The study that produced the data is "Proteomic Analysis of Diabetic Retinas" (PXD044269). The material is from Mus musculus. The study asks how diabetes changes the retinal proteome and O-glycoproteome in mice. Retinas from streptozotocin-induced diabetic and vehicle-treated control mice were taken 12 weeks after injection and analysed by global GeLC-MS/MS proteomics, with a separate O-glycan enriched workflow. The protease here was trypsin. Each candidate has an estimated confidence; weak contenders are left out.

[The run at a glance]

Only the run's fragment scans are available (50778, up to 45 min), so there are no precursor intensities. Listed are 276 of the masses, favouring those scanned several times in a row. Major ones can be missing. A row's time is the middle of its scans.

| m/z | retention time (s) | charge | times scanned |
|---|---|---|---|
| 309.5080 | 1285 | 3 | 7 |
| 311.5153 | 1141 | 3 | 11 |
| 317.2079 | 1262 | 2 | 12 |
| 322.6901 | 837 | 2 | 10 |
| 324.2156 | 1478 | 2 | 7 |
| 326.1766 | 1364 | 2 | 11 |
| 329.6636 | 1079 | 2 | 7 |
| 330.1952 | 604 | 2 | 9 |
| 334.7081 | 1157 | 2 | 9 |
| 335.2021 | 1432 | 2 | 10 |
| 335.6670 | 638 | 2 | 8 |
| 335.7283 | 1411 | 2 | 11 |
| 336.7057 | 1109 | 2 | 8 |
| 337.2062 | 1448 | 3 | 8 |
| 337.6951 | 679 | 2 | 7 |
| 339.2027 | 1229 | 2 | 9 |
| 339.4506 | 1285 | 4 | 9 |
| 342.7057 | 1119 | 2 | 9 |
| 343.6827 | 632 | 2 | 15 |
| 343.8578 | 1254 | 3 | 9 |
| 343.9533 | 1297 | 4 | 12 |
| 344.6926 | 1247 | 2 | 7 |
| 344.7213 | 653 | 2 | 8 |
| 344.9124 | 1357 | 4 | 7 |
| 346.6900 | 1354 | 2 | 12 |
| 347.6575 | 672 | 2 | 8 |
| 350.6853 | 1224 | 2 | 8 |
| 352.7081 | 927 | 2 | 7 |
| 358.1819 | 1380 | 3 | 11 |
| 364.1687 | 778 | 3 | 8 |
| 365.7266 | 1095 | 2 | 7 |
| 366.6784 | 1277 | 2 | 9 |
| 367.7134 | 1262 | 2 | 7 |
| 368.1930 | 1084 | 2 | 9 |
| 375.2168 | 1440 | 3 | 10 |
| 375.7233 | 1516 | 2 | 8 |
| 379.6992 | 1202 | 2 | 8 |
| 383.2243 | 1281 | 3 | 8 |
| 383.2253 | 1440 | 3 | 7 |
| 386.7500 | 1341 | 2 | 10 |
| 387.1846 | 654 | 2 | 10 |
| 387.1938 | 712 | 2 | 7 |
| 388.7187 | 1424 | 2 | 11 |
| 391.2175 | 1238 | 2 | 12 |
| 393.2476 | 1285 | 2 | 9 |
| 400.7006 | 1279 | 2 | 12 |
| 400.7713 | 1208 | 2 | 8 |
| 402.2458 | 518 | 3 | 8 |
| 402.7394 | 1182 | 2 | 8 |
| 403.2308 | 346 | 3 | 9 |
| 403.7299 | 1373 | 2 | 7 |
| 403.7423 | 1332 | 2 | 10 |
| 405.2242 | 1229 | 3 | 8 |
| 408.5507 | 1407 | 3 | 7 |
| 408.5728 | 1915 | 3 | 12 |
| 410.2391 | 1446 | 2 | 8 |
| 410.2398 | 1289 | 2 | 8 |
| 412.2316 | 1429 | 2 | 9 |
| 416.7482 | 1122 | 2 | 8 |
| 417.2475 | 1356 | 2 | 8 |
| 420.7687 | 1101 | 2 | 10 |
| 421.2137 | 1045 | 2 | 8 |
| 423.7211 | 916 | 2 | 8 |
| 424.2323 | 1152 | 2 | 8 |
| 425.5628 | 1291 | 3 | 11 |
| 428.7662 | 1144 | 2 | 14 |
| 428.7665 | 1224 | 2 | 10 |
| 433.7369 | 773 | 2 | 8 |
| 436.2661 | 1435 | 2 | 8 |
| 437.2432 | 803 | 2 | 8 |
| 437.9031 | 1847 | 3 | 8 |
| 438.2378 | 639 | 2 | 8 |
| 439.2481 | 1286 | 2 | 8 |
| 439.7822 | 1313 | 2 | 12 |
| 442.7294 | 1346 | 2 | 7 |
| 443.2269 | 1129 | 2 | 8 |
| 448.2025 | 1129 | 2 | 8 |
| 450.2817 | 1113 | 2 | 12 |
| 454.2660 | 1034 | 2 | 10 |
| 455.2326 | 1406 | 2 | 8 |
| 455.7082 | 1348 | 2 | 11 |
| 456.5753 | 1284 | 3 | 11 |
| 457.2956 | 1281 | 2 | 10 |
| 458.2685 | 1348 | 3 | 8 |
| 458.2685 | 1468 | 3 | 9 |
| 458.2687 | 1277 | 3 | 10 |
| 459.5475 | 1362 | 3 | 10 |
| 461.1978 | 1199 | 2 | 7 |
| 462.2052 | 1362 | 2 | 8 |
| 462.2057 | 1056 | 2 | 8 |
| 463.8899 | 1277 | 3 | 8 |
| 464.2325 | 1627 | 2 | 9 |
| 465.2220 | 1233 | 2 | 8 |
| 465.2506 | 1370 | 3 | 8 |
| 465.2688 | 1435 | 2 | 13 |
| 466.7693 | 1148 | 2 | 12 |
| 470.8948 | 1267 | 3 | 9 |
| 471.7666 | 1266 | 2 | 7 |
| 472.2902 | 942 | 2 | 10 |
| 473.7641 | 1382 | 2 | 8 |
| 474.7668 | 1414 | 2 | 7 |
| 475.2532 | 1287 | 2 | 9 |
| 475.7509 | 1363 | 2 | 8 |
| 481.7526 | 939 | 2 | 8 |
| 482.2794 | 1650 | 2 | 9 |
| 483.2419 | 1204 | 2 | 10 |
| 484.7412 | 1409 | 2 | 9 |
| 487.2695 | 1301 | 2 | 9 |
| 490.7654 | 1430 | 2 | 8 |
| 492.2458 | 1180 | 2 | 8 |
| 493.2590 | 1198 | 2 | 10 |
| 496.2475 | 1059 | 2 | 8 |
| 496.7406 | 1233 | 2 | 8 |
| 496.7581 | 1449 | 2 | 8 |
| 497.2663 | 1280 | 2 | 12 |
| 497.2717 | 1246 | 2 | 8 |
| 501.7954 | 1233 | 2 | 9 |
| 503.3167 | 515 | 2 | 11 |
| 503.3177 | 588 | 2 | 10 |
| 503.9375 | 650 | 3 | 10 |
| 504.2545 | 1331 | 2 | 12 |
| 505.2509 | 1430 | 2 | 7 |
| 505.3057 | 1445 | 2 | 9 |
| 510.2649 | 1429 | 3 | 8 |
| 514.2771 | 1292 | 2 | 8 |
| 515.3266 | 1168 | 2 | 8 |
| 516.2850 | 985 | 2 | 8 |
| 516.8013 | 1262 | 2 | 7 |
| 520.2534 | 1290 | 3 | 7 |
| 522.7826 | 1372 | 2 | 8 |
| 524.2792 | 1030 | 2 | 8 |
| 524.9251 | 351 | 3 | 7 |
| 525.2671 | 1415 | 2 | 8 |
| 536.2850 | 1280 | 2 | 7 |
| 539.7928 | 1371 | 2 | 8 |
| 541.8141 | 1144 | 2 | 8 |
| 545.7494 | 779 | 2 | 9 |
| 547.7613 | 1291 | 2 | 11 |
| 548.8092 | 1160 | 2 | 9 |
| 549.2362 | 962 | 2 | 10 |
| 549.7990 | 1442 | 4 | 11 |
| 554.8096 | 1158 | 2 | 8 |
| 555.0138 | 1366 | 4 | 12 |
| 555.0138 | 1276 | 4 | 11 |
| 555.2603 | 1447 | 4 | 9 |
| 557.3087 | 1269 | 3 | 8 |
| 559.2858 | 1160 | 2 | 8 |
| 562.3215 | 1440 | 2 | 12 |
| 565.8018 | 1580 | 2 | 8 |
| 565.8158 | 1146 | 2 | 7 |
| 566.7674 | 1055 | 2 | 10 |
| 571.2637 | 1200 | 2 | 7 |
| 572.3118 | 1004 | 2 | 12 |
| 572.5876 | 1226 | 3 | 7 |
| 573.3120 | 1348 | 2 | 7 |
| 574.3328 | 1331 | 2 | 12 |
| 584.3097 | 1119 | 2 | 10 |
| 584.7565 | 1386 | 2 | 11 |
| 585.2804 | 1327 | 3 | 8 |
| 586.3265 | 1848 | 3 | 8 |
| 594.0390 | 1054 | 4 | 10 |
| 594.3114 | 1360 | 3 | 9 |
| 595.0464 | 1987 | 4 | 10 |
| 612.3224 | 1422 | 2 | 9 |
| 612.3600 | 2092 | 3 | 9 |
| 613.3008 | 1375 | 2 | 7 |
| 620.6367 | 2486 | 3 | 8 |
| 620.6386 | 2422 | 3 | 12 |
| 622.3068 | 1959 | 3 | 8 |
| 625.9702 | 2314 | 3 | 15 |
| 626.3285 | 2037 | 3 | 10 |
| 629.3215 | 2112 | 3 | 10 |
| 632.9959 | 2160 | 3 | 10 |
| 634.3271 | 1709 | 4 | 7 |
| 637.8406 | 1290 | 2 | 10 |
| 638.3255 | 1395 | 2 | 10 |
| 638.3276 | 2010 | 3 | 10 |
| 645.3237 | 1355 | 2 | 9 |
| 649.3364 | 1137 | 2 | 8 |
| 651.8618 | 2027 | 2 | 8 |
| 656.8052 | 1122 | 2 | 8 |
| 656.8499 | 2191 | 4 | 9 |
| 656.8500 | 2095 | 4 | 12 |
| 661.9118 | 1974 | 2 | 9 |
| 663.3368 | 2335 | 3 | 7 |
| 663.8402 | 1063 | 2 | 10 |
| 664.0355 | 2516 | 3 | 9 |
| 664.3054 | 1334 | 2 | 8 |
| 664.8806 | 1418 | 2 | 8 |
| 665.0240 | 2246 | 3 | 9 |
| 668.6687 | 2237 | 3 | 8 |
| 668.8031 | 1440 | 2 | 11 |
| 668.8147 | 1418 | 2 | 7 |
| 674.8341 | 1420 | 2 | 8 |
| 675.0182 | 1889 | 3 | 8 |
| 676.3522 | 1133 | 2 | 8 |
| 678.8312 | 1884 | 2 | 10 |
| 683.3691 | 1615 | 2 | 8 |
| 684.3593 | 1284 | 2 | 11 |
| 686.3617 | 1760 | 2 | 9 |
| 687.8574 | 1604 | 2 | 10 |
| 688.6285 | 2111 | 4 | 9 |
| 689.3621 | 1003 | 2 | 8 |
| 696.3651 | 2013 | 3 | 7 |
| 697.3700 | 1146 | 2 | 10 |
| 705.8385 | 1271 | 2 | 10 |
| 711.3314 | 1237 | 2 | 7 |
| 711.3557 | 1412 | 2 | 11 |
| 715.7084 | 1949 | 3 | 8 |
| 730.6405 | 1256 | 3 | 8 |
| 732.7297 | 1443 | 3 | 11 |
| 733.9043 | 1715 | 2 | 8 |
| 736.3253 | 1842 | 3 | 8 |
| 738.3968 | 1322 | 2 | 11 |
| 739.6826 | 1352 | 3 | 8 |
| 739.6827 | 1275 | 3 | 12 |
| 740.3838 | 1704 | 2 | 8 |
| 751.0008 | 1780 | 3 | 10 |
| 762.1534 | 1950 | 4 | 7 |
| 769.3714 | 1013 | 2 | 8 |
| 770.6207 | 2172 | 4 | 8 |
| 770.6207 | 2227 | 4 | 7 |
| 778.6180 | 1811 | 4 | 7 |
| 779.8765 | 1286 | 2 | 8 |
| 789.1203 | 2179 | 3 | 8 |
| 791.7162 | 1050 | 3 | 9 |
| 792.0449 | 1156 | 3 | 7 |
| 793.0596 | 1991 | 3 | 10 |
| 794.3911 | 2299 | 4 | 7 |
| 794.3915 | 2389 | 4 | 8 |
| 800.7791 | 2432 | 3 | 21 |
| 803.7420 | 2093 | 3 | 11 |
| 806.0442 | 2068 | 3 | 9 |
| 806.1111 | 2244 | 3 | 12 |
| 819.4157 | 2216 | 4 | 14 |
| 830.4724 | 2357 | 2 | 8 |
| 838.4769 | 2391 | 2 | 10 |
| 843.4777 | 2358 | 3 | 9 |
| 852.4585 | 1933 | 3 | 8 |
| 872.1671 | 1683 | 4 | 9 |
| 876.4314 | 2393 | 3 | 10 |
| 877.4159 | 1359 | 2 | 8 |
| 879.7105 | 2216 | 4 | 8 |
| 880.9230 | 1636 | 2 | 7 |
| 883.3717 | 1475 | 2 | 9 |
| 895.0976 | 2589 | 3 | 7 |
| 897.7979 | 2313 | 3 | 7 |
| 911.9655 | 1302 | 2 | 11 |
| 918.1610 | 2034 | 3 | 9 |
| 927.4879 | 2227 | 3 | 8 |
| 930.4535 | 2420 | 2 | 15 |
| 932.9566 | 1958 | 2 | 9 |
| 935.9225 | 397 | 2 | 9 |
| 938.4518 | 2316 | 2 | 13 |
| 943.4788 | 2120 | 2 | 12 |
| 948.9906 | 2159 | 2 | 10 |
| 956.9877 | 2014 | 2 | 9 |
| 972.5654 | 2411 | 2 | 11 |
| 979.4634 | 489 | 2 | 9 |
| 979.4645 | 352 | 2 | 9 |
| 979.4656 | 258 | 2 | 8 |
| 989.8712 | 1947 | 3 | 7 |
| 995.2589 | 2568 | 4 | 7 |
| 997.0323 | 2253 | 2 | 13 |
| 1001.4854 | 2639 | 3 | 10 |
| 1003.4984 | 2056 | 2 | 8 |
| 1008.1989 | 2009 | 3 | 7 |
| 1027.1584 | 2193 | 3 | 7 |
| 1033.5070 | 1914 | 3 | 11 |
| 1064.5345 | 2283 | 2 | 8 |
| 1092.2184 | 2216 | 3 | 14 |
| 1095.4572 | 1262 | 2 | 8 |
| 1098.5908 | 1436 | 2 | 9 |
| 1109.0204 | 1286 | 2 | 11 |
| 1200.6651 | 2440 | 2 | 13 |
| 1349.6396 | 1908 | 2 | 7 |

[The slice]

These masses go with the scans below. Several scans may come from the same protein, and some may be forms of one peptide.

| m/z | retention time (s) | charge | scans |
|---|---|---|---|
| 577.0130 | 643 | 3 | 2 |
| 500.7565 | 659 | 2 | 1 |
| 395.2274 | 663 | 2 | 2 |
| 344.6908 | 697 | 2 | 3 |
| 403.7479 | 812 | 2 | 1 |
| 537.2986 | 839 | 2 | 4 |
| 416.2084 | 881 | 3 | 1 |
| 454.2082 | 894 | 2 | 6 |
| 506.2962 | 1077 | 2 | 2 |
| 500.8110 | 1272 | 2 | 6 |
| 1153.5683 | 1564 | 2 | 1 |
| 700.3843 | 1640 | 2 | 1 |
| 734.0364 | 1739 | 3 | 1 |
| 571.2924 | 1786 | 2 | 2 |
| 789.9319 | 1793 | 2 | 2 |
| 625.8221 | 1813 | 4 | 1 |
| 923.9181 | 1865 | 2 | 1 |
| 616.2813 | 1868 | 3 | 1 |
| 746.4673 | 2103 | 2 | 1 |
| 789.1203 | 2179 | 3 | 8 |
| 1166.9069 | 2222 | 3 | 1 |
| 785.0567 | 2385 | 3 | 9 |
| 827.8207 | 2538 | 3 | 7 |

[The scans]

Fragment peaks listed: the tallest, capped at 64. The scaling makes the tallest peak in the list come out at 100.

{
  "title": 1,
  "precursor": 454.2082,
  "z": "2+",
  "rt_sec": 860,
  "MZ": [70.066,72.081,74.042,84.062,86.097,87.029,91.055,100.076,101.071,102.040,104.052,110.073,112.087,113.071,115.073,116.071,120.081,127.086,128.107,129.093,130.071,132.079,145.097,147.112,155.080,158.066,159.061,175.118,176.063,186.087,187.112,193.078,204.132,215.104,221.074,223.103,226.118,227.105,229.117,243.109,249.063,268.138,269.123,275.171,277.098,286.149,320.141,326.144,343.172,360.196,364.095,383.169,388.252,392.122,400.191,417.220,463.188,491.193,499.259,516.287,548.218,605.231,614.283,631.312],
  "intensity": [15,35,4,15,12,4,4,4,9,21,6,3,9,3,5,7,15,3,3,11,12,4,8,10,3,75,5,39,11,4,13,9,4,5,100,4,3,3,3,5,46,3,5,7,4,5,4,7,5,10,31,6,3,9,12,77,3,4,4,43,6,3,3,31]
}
Assigned peaks: -
ID: no reliable match

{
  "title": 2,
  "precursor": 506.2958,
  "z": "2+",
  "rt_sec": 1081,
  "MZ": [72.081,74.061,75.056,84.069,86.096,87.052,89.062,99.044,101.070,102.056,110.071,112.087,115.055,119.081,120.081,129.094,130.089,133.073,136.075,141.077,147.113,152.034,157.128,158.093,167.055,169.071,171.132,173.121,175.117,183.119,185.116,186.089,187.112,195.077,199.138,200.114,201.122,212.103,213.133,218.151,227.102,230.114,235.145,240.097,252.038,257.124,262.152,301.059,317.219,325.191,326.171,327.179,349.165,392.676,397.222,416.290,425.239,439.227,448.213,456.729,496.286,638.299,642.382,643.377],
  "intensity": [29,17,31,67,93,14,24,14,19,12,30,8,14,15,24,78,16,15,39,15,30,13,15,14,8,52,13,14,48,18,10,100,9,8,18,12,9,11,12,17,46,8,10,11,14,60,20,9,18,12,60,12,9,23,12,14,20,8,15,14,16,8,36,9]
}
Assigned peaks: 147.11 y1; 218.15 y2; 317.22 y3; 416.29 y4; 642.38 y6; 186.09 b2; 257.12 b3; 201.12 y2-NH3; 240.10 b3-NH3; 158.09 a2; 326.17 int(PEV); 425.24 int(PEVV); 72.08 V immonium; 86.10 L/I immonium; 101.07 Q immonium; 102.06 E immonium
ID: GQALPEVVAK, probability 0.99
From: Cytosolic 10-formyltetrahydrofolate dehydrogenase (Aldh1l1, Q8R0Y6)

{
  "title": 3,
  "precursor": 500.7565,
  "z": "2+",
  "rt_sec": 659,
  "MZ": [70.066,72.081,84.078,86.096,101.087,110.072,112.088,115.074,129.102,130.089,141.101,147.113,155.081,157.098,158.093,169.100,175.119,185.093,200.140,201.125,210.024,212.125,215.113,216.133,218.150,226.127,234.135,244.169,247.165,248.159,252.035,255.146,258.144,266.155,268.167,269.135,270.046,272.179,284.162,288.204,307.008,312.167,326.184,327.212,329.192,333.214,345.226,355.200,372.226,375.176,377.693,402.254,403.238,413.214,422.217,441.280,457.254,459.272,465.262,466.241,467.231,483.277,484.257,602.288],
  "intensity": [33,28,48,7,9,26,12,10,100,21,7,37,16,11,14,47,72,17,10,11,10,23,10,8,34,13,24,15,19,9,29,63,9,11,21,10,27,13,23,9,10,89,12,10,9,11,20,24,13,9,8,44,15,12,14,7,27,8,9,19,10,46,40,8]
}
Assigned peaks: 147.11 y1; 248.16 y2; 467.23 b4; 129.10 y1-H2O; 377.69 y7-H2O^2; 201.13 a2; 72.08 V immonium; 110.07 H immonium
ID: VEHTQTGTK, probability 0.90
From: Glycogen phosphorylase, liver form (Pygl, Q9ET01)

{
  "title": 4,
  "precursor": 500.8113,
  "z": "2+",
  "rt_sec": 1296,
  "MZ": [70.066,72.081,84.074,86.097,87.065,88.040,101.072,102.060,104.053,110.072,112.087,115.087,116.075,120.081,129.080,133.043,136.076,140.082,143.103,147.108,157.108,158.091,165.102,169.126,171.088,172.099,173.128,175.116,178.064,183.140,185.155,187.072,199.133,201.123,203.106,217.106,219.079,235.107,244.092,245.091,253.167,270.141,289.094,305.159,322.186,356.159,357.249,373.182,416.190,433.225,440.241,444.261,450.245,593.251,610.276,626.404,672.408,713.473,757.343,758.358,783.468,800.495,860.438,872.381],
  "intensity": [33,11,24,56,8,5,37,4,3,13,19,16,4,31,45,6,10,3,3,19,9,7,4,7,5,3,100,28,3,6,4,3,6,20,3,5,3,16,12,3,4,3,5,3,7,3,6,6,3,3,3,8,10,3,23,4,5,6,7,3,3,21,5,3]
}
Assigned peaks: 800.50 y7; 201.12 b2; 783.47 b7; 173.13 a2; 70.07 P immonium; 86.10 L/I immonium; 101.07 Q immonium
ID: SLQKKTPAK, probability 0.40
From: Heterochromatin protein 1-binding protein 3 (Hp1bp3, Q3TEA8), if the peptide is right

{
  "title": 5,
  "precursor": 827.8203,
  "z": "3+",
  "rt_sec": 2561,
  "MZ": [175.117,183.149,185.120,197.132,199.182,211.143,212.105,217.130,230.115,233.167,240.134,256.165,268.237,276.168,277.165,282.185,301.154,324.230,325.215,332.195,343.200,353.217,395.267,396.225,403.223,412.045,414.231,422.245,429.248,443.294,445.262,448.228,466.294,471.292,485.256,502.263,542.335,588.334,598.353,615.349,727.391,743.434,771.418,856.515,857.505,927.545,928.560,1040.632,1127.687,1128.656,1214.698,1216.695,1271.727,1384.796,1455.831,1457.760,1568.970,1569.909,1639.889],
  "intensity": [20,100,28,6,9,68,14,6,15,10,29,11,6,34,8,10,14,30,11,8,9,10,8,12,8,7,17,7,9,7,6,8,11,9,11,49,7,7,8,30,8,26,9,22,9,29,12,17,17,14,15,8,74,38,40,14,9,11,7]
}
Assigned peaks: 175.12 y1; 276.17 y2; 502.26 y4; 615.35 y5; 743.43 y6; 856.52 y7; 927.55 y8; 1040.63 y9; 1127.69 y10; 1214.70 y11; 1271.73 y12; 1384.80 y13; 1455.83 y14; 240.13 b3; 353.22 b4; 466.29 b5; 771.42 b8; 183.15 int(PI-CO); 211.14 int(PI); 256.17 int(AAL); 332.20 int(LFA); 471.29 int(PILF)
ID: AAPILFASAALALGSSLALKLPETR, probability 0.99
From: Synaptic vesicle glycoprotein 2A (Sv2a, Q9JIS5)

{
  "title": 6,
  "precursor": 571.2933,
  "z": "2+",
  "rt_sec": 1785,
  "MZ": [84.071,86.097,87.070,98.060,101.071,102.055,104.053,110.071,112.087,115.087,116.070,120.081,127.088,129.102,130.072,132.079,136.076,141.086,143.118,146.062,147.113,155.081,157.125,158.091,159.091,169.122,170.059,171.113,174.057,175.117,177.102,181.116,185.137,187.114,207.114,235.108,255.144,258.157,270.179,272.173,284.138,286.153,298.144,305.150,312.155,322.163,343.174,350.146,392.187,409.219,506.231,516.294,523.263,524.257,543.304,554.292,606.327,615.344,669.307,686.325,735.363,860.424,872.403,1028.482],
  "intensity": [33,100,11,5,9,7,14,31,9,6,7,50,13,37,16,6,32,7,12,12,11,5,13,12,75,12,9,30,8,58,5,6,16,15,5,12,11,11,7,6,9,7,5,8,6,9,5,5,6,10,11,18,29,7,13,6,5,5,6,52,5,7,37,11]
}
Assigned peaks: 175.12 y1; 409.22 y3; 523.26 y4; 686.33 y5; 872.40 y6; 1028.48 y8; 171.11 b2; 270.18 b3; 158.09 y1-NH3; 392.19 y3-NH3; 506.23 y4-NH3; 143.12 a2; 207.11 int(SF-CO); 235.11 int(SF); 258.16 int(VW-CO); 286.15 int(VW); 343.17 int(GVW); 350.15 int(WY); 86.10 L/I immonium; 112.09 R-NH3 immonium; 120.08 F immonium; 136.08 Y immonium; 159.09 W immonium
ID: LGVWYNSFR, probability 0.99
From: Peroxiredoxin-like 2A (Prxl2a, Q9CYH2)

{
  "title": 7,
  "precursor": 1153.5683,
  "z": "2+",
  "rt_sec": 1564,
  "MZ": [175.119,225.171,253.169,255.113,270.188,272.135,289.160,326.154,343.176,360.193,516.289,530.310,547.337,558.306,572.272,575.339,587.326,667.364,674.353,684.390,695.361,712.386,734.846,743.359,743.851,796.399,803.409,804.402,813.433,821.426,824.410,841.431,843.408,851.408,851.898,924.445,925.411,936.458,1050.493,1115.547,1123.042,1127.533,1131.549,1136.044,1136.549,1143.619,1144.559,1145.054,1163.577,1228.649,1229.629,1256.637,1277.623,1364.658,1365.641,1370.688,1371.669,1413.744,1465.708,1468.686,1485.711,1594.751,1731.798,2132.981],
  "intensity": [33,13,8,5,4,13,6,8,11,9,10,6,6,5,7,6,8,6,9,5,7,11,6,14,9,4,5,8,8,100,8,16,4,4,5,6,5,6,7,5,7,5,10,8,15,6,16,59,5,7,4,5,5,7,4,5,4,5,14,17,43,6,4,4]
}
Assigned peaks: 175.12 y1; 289.16 y2; 360.19 y3; 516.29 y5; 587.33 y6; 674.35 y7; 821.43 y8; 936.46 y9; 1050.49 y10; 1163.58 y11; 1277.62 y12; 1364.66 y13; 1465.71 y14; 1594.75 y15; 1731.80 y16; 270.19 b2; 575.34 b5; 712.39 b6; 841.43 b7; 572.27 b10^2; 1256.64 b11; 1370.69 b12; 1485.71 b13; 743.36 b13^2; 924.45 b17^2; 272.14 y2-NH3; 343.18 y3-NH3; 803.41 y8-H2O; 804.40 y8-NH3; 2132.98 y20-NH3; 253.17 b2-NH3; 558.31 b5-NH3; 695.36 b6-NH3; 824.41 b7-NH3; 1468.69 b13-NH3; 734.85 b13-NH3^2; 851.41 b15-H2O^2; 851.90 b15-NH3^2; 547.34 a5; 684.39 a6; 813.43 a7; 1228.65 a11; 1144.56 precursor-H2O^2; 1145.05 precursor-NH3^2
ID: RLTGFHETSNINDFSAGVANR, probability 0.99
From: Glutamine synthetase (Glul, P15105)

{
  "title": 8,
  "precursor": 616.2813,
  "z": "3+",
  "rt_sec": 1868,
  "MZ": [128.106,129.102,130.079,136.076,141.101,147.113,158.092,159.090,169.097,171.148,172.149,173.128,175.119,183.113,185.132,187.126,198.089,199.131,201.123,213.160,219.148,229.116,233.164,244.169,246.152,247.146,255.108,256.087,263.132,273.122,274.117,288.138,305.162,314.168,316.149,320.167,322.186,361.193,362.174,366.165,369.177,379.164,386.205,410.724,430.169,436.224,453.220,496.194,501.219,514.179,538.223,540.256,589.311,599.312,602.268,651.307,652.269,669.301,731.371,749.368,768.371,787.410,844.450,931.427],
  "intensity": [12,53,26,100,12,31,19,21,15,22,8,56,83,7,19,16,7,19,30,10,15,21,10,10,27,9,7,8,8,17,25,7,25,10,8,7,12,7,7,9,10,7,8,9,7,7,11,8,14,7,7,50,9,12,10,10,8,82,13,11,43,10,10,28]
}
Assigned peaks: 175.12 y1; 322.19 y2; 453.22 y3; 540.26 y4; 669.30 y5; 768.37 y6; 931.43 y7; 201.12 b2; 158.09 y1-NH3; 305.16 y2-NH3; 652.27 y5-NH3; 183.11 b2-H2O; 173.13 a2; 229.12 int(VE); 316.15 int(VES); 136.08 Y immonium
ID: VTGNEEASQYVESMFR, probability 0.99
From: Guanylyl cyclase-activating protein 2 (Guca1b, Q8VBV8)

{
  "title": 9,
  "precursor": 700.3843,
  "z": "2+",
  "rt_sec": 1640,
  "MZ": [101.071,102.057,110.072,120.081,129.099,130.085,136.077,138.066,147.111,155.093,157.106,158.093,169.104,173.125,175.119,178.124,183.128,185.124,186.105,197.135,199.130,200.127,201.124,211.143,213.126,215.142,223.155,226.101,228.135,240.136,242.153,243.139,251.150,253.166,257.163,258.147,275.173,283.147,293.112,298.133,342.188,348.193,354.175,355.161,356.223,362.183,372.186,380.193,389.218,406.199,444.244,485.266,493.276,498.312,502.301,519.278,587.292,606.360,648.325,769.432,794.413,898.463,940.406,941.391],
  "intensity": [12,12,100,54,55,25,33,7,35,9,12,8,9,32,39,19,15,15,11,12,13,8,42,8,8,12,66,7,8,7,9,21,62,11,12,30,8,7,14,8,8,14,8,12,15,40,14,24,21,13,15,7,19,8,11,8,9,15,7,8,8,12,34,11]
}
Assigned peaks: 147.11 y1; 275.17 y2; 389.22 y3; 502.30 y4; 794.41 y6; 251.15 b2; 380.19 b3; 493.28 b4; 606.36 b5; 769.43 b6; 898.46 b7; 130.09 y1-NH3; 257.16 y2-H2O; 258.15 y2-NH3; 372.19 y3-NH3; 485.27 y4-NH3; 362.18 b3-H2O; 223.16 a2; 228.14 int(IN); 293.11 int(YE); 406.20 int(IYE); 519.28 int(EIIY); 101.07 Q immonium; 110.07 H immonium; 136.08 Y immonium
ID: HLEIIYEINQK, probability 0.99
From: Glycogen phosphorylase, liver form (Pygl, Q9ET01)

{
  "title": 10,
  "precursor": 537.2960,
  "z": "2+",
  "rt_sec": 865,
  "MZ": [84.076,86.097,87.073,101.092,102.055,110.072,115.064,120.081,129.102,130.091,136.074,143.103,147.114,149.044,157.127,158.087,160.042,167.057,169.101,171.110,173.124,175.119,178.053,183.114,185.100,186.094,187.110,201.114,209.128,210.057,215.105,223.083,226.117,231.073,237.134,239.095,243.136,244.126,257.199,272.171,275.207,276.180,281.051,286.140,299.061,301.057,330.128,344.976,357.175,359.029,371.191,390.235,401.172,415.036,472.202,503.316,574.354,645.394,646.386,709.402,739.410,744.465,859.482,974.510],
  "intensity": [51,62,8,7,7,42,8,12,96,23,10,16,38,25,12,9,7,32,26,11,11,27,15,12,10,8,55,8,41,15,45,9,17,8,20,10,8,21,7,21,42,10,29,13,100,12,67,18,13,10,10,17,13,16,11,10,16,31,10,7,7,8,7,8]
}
Assigned peaks: 147.11 y1; 275.21 y2; 390.24 y3; 503.32 y4; 574.35 y5; 645.39 y6; 744.47 y7; 859.48 y8; 974.51 y9; 215.11 b2; 330.13 b3; 129.10 y1-H2O; 257.20 y2-H2O; 187.11 a2; 286.14 int(DVA); 357.18 int(DVAA); 371.19 int(AALD); 86.10 L/I immonium
ID: VDDVAALDKK, probability 0.99
From: Glycogen phosphorylase, liver form (Pygl, Q9ET01)

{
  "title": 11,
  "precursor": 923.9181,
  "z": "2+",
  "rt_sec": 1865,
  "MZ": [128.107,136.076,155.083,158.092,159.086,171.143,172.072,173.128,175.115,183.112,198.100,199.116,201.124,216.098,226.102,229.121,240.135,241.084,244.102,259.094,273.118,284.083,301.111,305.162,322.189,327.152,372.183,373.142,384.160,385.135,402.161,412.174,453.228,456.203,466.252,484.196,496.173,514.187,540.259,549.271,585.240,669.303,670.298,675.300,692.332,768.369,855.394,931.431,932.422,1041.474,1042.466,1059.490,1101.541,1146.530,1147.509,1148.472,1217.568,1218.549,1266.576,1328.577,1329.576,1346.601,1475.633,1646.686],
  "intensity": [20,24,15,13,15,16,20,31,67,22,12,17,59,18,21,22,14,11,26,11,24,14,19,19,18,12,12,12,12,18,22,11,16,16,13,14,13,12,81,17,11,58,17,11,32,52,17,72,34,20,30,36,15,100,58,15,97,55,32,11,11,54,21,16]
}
The same neutral mass as scan 8, in a different charge state and at about the same time. The peaks in common include that scan's b2, y2, y3, y4, y5, y6 and y7.
Assigned peaks: 322.19 y2; 453.23 y3; 540.26 y4; 669.30 y5; 768.37 y6; 931.43 y7; 1059.49 y8; 1146.53 y9; 1217.57 y10; 1346.60 y11; 1475.63 y12; 1646.69 y14; 201.12 b2; 372.18 b4; 158.09 y1-NH3; 305.16 y2-NH3; 1041.47 y8-H2O; 1042.47 y8-NH3; 1328.58 y11-H2O; 1329.58 y11-NH3; 183.11 b2-H2O; 240.14 b3-H2O; 484.20 b5-NH3; 173.13 a2; 172.07 int(GN); 216.10 int(SQ); 241.08 int(EE-H2O); 259.09 int(EE); 273.12 int(TGN); 301.11 int(GNE); 402.16 int(TGNE); 136.08 Y immonium
ID: VTGNEEASQYVESMFR, probability 0.99
From: Guanylyl cyclase-activating protein 2 (Guca1b, Q8VBV8)

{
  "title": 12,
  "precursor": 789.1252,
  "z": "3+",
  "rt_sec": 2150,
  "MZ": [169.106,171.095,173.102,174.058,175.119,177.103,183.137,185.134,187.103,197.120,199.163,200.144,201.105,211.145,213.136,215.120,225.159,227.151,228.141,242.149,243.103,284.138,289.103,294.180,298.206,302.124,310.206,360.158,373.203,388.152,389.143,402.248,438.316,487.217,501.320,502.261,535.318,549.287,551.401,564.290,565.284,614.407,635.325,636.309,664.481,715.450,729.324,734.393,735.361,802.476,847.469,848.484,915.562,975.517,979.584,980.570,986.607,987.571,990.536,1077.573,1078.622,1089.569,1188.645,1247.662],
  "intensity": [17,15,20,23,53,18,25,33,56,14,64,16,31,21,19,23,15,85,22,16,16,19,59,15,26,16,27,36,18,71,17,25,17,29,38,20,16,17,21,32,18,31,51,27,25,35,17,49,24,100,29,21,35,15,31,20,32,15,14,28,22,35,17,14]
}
Assigned peaks: -
ID: none found

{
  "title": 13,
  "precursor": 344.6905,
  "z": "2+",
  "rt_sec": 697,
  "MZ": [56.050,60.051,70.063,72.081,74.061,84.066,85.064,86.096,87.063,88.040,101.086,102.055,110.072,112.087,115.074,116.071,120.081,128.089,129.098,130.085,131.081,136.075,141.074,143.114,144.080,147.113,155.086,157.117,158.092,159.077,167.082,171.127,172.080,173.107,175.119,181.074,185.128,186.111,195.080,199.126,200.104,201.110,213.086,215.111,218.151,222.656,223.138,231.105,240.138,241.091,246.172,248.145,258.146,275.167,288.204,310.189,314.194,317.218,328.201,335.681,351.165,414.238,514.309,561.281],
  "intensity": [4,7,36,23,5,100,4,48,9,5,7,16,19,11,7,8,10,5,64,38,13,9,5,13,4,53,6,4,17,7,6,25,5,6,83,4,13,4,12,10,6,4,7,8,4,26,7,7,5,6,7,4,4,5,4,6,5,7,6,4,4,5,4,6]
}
Assigned peaks: -
ID: no reliable match

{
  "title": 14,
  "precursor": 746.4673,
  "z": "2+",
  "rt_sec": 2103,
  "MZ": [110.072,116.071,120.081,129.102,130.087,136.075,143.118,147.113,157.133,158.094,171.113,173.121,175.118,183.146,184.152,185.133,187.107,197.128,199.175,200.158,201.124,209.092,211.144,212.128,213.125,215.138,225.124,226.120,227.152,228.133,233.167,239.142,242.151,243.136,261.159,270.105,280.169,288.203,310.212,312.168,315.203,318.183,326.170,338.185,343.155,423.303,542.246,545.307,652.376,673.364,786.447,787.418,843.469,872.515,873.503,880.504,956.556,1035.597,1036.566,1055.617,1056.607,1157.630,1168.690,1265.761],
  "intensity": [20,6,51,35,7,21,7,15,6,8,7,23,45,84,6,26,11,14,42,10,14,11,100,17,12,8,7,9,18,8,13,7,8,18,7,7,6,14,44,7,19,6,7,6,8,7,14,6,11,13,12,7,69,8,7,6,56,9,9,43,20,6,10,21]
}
Assigned peaks: 175.12 y1; 288.20 y2; 545.31 y4; 673.36 y5; 786.45 y6; 843.47 y7; 956.56 y8; 1055.62 y9; 1168.69 y10; 1265.76 y11; 158.09 y1-NH3; 310.21 int(PLV)
ID: LIPLVLGLQEQLR, probability 0.99
From: Importin-13 (Ipo13, Q8K0C1)

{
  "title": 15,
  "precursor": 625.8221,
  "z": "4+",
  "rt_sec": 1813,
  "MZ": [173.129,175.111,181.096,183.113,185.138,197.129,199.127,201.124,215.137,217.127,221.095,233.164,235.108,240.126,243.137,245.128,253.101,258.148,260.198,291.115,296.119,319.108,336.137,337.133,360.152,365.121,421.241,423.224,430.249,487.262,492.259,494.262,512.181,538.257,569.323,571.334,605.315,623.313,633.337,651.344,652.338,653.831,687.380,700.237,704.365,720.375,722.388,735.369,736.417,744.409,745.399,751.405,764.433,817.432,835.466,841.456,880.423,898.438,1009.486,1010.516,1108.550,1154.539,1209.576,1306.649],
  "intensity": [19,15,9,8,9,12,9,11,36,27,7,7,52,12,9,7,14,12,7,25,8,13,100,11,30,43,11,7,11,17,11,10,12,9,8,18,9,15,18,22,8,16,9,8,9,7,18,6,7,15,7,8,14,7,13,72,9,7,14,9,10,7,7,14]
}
Assigned peaks: 423.22 y3; 494.26 y4; 623.31 y5; 751.41 y6; 1009.49 y8; 1108.55 y9; 1209.58 y10; 605.32 y10^2; 1306.65 y11; 653.83 y11^2; 651.34 b6; 764.43 b7; 835.47 b8; 258.15 y2-H2O; 633.34 b6-H2O
ID: IGLHTELAPFDPTVEEKEAFEK, probability 0.99
From: Secretoglobin family 2B member 2 (Scgb2b2, Q6UGQ3)

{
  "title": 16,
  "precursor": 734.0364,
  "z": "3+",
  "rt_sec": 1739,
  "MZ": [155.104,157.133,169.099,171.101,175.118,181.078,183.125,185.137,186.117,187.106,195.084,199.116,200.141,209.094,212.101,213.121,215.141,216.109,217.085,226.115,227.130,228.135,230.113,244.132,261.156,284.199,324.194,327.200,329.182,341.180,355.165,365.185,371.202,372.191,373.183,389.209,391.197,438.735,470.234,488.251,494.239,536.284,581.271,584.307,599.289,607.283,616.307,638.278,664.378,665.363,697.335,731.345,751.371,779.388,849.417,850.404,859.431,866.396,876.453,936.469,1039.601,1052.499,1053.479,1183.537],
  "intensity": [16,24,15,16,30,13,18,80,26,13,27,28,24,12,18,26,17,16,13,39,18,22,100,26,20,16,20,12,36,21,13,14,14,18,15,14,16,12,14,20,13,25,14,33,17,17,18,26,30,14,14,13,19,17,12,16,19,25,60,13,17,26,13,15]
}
Assigned peaks: 261.16 y2; 389.21 y3; 536.28 y4; 664.38 y5; 876.45 y7; 438.74 y7^2; 936.47 y15^2; 230.11 b2; 329.18 b3; 244.13 y2-NH3; 371.20 y3-H2O; 372.19 y3-NH3; 859.43 y7-NH3; 494.24 y8-H2O^2; 212.10 b2-H2O; 849.42 b7-NH3; 341.18 int(PDK); 391.20 int(FKD); 488.25 int(PDKF); 616.31 int(PDKFQ)
ID: TQVFKDFSELEPDKFQNK, probability 0.90
From: Glycogen phosphorylase, liver form (Pygl, Q9ET01)

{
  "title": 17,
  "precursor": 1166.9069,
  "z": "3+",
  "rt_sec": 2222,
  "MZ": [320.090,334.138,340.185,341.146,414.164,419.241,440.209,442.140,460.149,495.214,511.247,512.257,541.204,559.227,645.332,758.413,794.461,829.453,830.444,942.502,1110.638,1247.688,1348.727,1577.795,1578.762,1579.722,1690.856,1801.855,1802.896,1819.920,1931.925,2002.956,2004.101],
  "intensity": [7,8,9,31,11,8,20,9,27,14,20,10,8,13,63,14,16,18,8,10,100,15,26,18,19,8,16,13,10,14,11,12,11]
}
Assigned peaks: 419.24 y3; 645.33 y5; 758.41 y6; 829.45 y7; 1110.64 y10; 1247.69 y11; 1348.73 y12; 1577.80 y14; 1690.86 y15; 320.09 b3; 460.15 b5-H2O; 334.14 int(FDA); 340.19 int(IPE); 440.21 int(PDQV); 511.25 int(PDQVA)
ID: DGM[+15.9949]GTVFDAFPDQVAIQLNDTHPALAIPELMR, probability 0.90
From: Glycogen phosphorylase, liver form (Pygl, Q9ET01)

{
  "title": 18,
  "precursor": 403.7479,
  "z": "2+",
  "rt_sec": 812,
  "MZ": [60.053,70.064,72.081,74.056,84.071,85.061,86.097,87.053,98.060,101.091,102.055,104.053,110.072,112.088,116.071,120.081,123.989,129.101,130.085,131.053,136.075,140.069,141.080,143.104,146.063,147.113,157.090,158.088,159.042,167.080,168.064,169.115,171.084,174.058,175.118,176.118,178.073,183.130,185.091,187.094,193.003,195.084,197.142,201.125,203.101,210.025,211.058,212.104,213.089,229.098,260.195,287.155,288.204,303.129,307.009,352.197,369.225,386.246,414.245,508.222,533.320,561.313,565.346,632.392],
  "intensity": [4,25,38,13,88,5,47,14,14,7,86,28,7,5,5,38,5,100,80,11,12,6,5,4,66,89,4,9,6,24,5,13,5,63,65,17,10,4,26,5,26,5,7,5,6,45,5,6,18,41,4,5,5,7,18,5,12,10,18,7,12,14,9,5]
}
Assigned peaks: 147.11 y1; 414.25 b4; 561.31 b5; 129.10 y1-H2O; 130.09 y1-NH3; 533.32 a5; 72.08 V immonium; 112.09 R-NH3 immonium; 120.08 F immonium
ID: TGVRFVK, probability 0.90
From: Collagen, type IV, alpha 1 (Col4a1, A0A1B0GSI7)

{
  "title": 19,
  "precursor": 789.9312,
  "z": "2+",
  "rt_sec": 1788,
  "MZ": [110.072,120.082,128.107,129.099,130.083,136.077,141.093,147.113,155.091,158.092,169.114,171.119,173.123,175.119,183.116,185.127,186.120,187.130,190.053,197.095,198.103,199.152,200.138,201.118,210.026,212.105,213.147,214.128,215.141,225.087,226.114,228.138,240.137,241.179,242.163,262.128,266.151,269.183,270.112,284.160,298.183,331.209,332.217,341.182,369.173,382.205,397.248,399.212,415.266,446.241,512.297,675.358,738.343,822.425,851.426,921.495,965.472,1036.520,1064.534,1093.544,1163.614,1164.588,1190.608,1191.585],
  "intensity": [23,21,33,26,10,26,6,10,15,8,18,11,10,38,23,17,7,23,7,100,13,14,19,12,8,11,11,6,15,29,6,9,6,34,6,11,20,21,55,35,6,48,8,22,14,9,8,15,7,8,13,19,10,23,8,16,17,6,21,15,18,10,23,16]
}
Assigned peaks: -
ID: unknown
A peptide near this m/z would explain some peaks: VTTIVVNIYEDGVR/2 at m/z 789.43, with 175.12 y1; 331.21 y3; 738.34 y6; 851.43 y7; 965.47 y8; 1064.53 y9

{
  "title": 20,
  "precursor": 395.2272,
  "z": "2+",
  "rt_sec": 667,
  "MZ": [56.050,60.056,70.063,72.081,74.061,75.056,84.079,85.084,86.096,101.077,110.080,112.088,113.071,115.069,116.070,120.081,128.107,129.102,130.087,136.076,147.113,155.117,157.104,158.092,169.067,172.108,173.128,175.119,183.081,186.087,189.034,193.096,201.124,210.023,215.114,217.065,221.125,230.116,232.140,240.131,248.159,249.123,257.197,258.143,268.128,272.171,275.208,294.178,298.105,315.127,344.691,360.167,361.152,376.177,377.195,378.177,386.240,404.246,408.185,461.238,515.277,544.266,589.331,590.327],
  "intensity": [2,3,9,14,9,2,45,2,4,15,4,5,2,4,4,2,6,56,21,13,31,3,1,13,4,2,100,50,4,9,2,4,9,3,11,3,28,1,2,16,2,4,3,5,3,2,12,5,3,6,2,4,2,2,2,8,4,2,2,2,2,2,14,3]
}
Assigned peaks: 147.11 y1; 275.21 y2; 404.25 y3; 589.33 y5; 201.12 b2; 258.14 b3; 129.10 y1-H2O; 130.09 y1-NH3; 257.20 y2-H2O; 386.24 y3-H2O; 515.28 y4-NH3; 240.13 b3-H2O; 74.06 a1; 173.13 a2; 72.08 V immonium
ID: TVGQEKK, probability 0.95
From: Glutamine synthetase (Glul, P15105)

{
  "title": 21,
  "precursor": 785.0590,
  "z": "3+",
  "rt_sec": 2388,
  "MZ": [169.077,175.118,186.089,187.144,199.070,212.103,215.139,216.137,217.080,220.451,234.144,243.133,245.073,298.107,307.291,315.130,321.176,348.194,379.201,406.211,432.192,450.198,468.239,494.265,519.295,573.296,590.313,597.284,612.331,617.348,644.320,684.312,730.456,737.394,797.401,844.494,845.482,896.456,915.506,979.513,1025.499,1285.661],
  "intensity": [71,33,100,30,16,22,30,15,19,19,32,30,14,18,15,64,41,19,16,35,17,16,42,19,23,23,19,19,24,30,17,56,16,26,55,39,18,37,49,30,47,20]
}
Assigned peaks: -
ID: unidentified

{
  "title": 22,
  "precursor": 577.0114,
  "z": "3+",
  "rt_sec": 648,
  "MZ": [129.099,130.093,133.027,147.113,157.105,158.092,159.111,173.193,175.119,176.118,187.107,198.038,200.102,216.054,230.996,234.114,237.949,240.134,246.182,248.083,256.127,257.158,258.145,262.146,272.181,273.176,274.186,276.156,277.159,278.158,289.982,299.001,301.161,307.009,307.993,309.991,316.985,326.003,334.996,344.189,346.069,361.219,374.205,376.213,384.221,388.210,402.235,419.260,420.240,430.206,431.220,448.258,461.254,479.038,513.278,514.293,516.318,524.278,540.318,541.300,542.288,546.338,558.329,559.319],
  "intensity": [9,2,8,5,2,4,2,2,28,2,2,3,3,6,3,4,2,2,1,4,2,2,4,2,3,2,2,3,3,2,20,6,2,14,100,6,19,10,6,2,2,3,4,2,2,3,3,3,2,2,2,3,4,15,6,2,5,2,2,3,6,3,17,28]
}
Assigned peaks: -
ID: none found

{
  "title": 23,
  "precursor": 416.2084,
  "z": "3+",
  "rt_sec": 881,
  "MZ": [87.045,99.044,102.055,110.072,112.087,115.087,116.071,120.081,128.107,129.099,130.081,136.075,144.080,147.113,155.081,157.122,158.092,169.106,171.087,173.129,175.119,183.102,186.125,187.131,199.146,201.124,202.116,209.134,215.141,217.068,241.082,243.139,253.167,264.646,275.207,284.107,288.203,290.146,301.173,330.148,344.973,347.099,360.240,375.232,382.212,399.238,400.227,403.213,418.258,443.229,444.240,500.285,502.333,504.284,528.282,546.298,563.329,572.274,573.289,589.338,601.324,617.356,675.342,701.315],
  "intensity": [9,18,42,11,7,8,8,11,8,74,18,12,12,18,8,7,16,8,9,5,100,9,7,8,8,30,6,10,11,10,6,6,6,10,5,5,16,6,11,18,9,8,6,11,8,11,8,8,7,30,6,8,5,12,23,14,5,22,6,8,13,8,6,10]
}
Assigned peaks: 175.12 y1; 360.24 y3; 209.13 y4^2; 546.30 y5; 675.34 y6; 330.15 b3; 443.23 b4; 572.27 b5; 701.32 b6; 158.09 y1-NH3; 400.23 y4-NH3; 528.28 y5-H2O; 264.65 y5-H2O^2; 102.06 E immonium; 112.09 R-NH3 immonium
ID: M[+15.9949]S[-18.0106]LIEEEGGKR, probability 0.50 or M[+15.9949]SLIE[-18.0106]EEGGKR, probability 0.35
From: Glycogen phosphorylase, liver form (Pygl, Q9ET01)

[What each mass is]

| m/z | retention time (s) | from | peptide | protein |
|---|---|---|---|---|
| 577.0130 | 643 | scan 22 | unknown | - |
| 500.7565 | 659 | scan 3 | VEHTQTGTK | Pygl |
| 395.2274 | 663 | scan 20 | TVGQEKK | Glul |
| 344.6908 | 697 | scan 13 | unknown | - |
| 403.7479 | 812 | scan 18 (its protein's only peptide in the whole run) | TGVRFVK | Col4a1 (rests on one peptide) |
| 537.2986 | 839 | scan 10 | VDDVAALDKK | Pygl |
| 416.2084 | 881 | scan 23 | M[+15.9949]S[-18.0106]LIEEEGGKR (site uncertain) | Pygl |
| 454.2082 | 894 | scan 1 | unknown | - |
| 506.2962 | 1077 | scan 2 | GQALPEVVAK | Aldh1l1 |
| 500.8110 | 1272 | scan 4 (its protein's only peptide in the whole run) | SLQKKTPAK (only a guess) | Hp1bp3, if the peptide is right (rests on one peptide) |
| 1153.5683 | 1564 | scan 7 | RLTGFHETSNINDFSAGVANR | Glul |
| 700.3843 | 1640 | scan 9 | HLEIIYEINQK | Pygl |
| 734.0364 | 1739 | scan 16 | TQVFKDFSELEPDKFQNK | Pygl |
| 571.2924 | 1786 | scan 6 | LGVWYNSFR | Prxl2a |
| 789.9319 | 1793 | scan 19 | unknown | - |
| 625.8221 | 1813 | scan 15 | IGLHTELAPFDPTVEEKEAFEK | Scgb2b2 |
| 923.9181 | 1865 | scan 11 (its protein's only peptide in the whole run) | VTGNEEASQYVESMFR | Guca1b (rests on one peptide) |
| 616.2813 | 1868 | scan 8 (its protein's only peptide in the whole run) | VTGNEEASQYVESMFR | Guca1b (rests on one peptide) |
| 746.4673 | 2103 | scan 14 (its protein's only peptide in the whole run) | LIPLVLGLQEQLR | Ipo13 (rests on one peptide) |
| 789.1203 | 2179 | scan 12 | unknown | - |
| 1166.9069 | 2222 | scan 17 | DGM[+15.9949]GTVFDAFPDQVAIQLNDTHPALAIPELMR | Pygl |
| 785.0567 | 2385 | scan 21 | unknown | - |
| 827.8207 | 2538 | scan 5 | AAPILFASAALALGSSLALKLPETR | Sv2a |

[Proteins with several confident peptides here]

- Scans 3, 9, 10, 16, 17 and 23: 6 peptides of Glycogen phosphorylase, liver form (Pygl, Q9ET01). These scans cover residues 207-215, 321-352, 400-410, 429-439, 466-483 and 716-725 of its 850 residues.
- Scans 7 and 20: 2 peptides of Glutamine synthetase (Glul, P15105). These scans cover residues 299-319 and 328-334 of its 373 residues.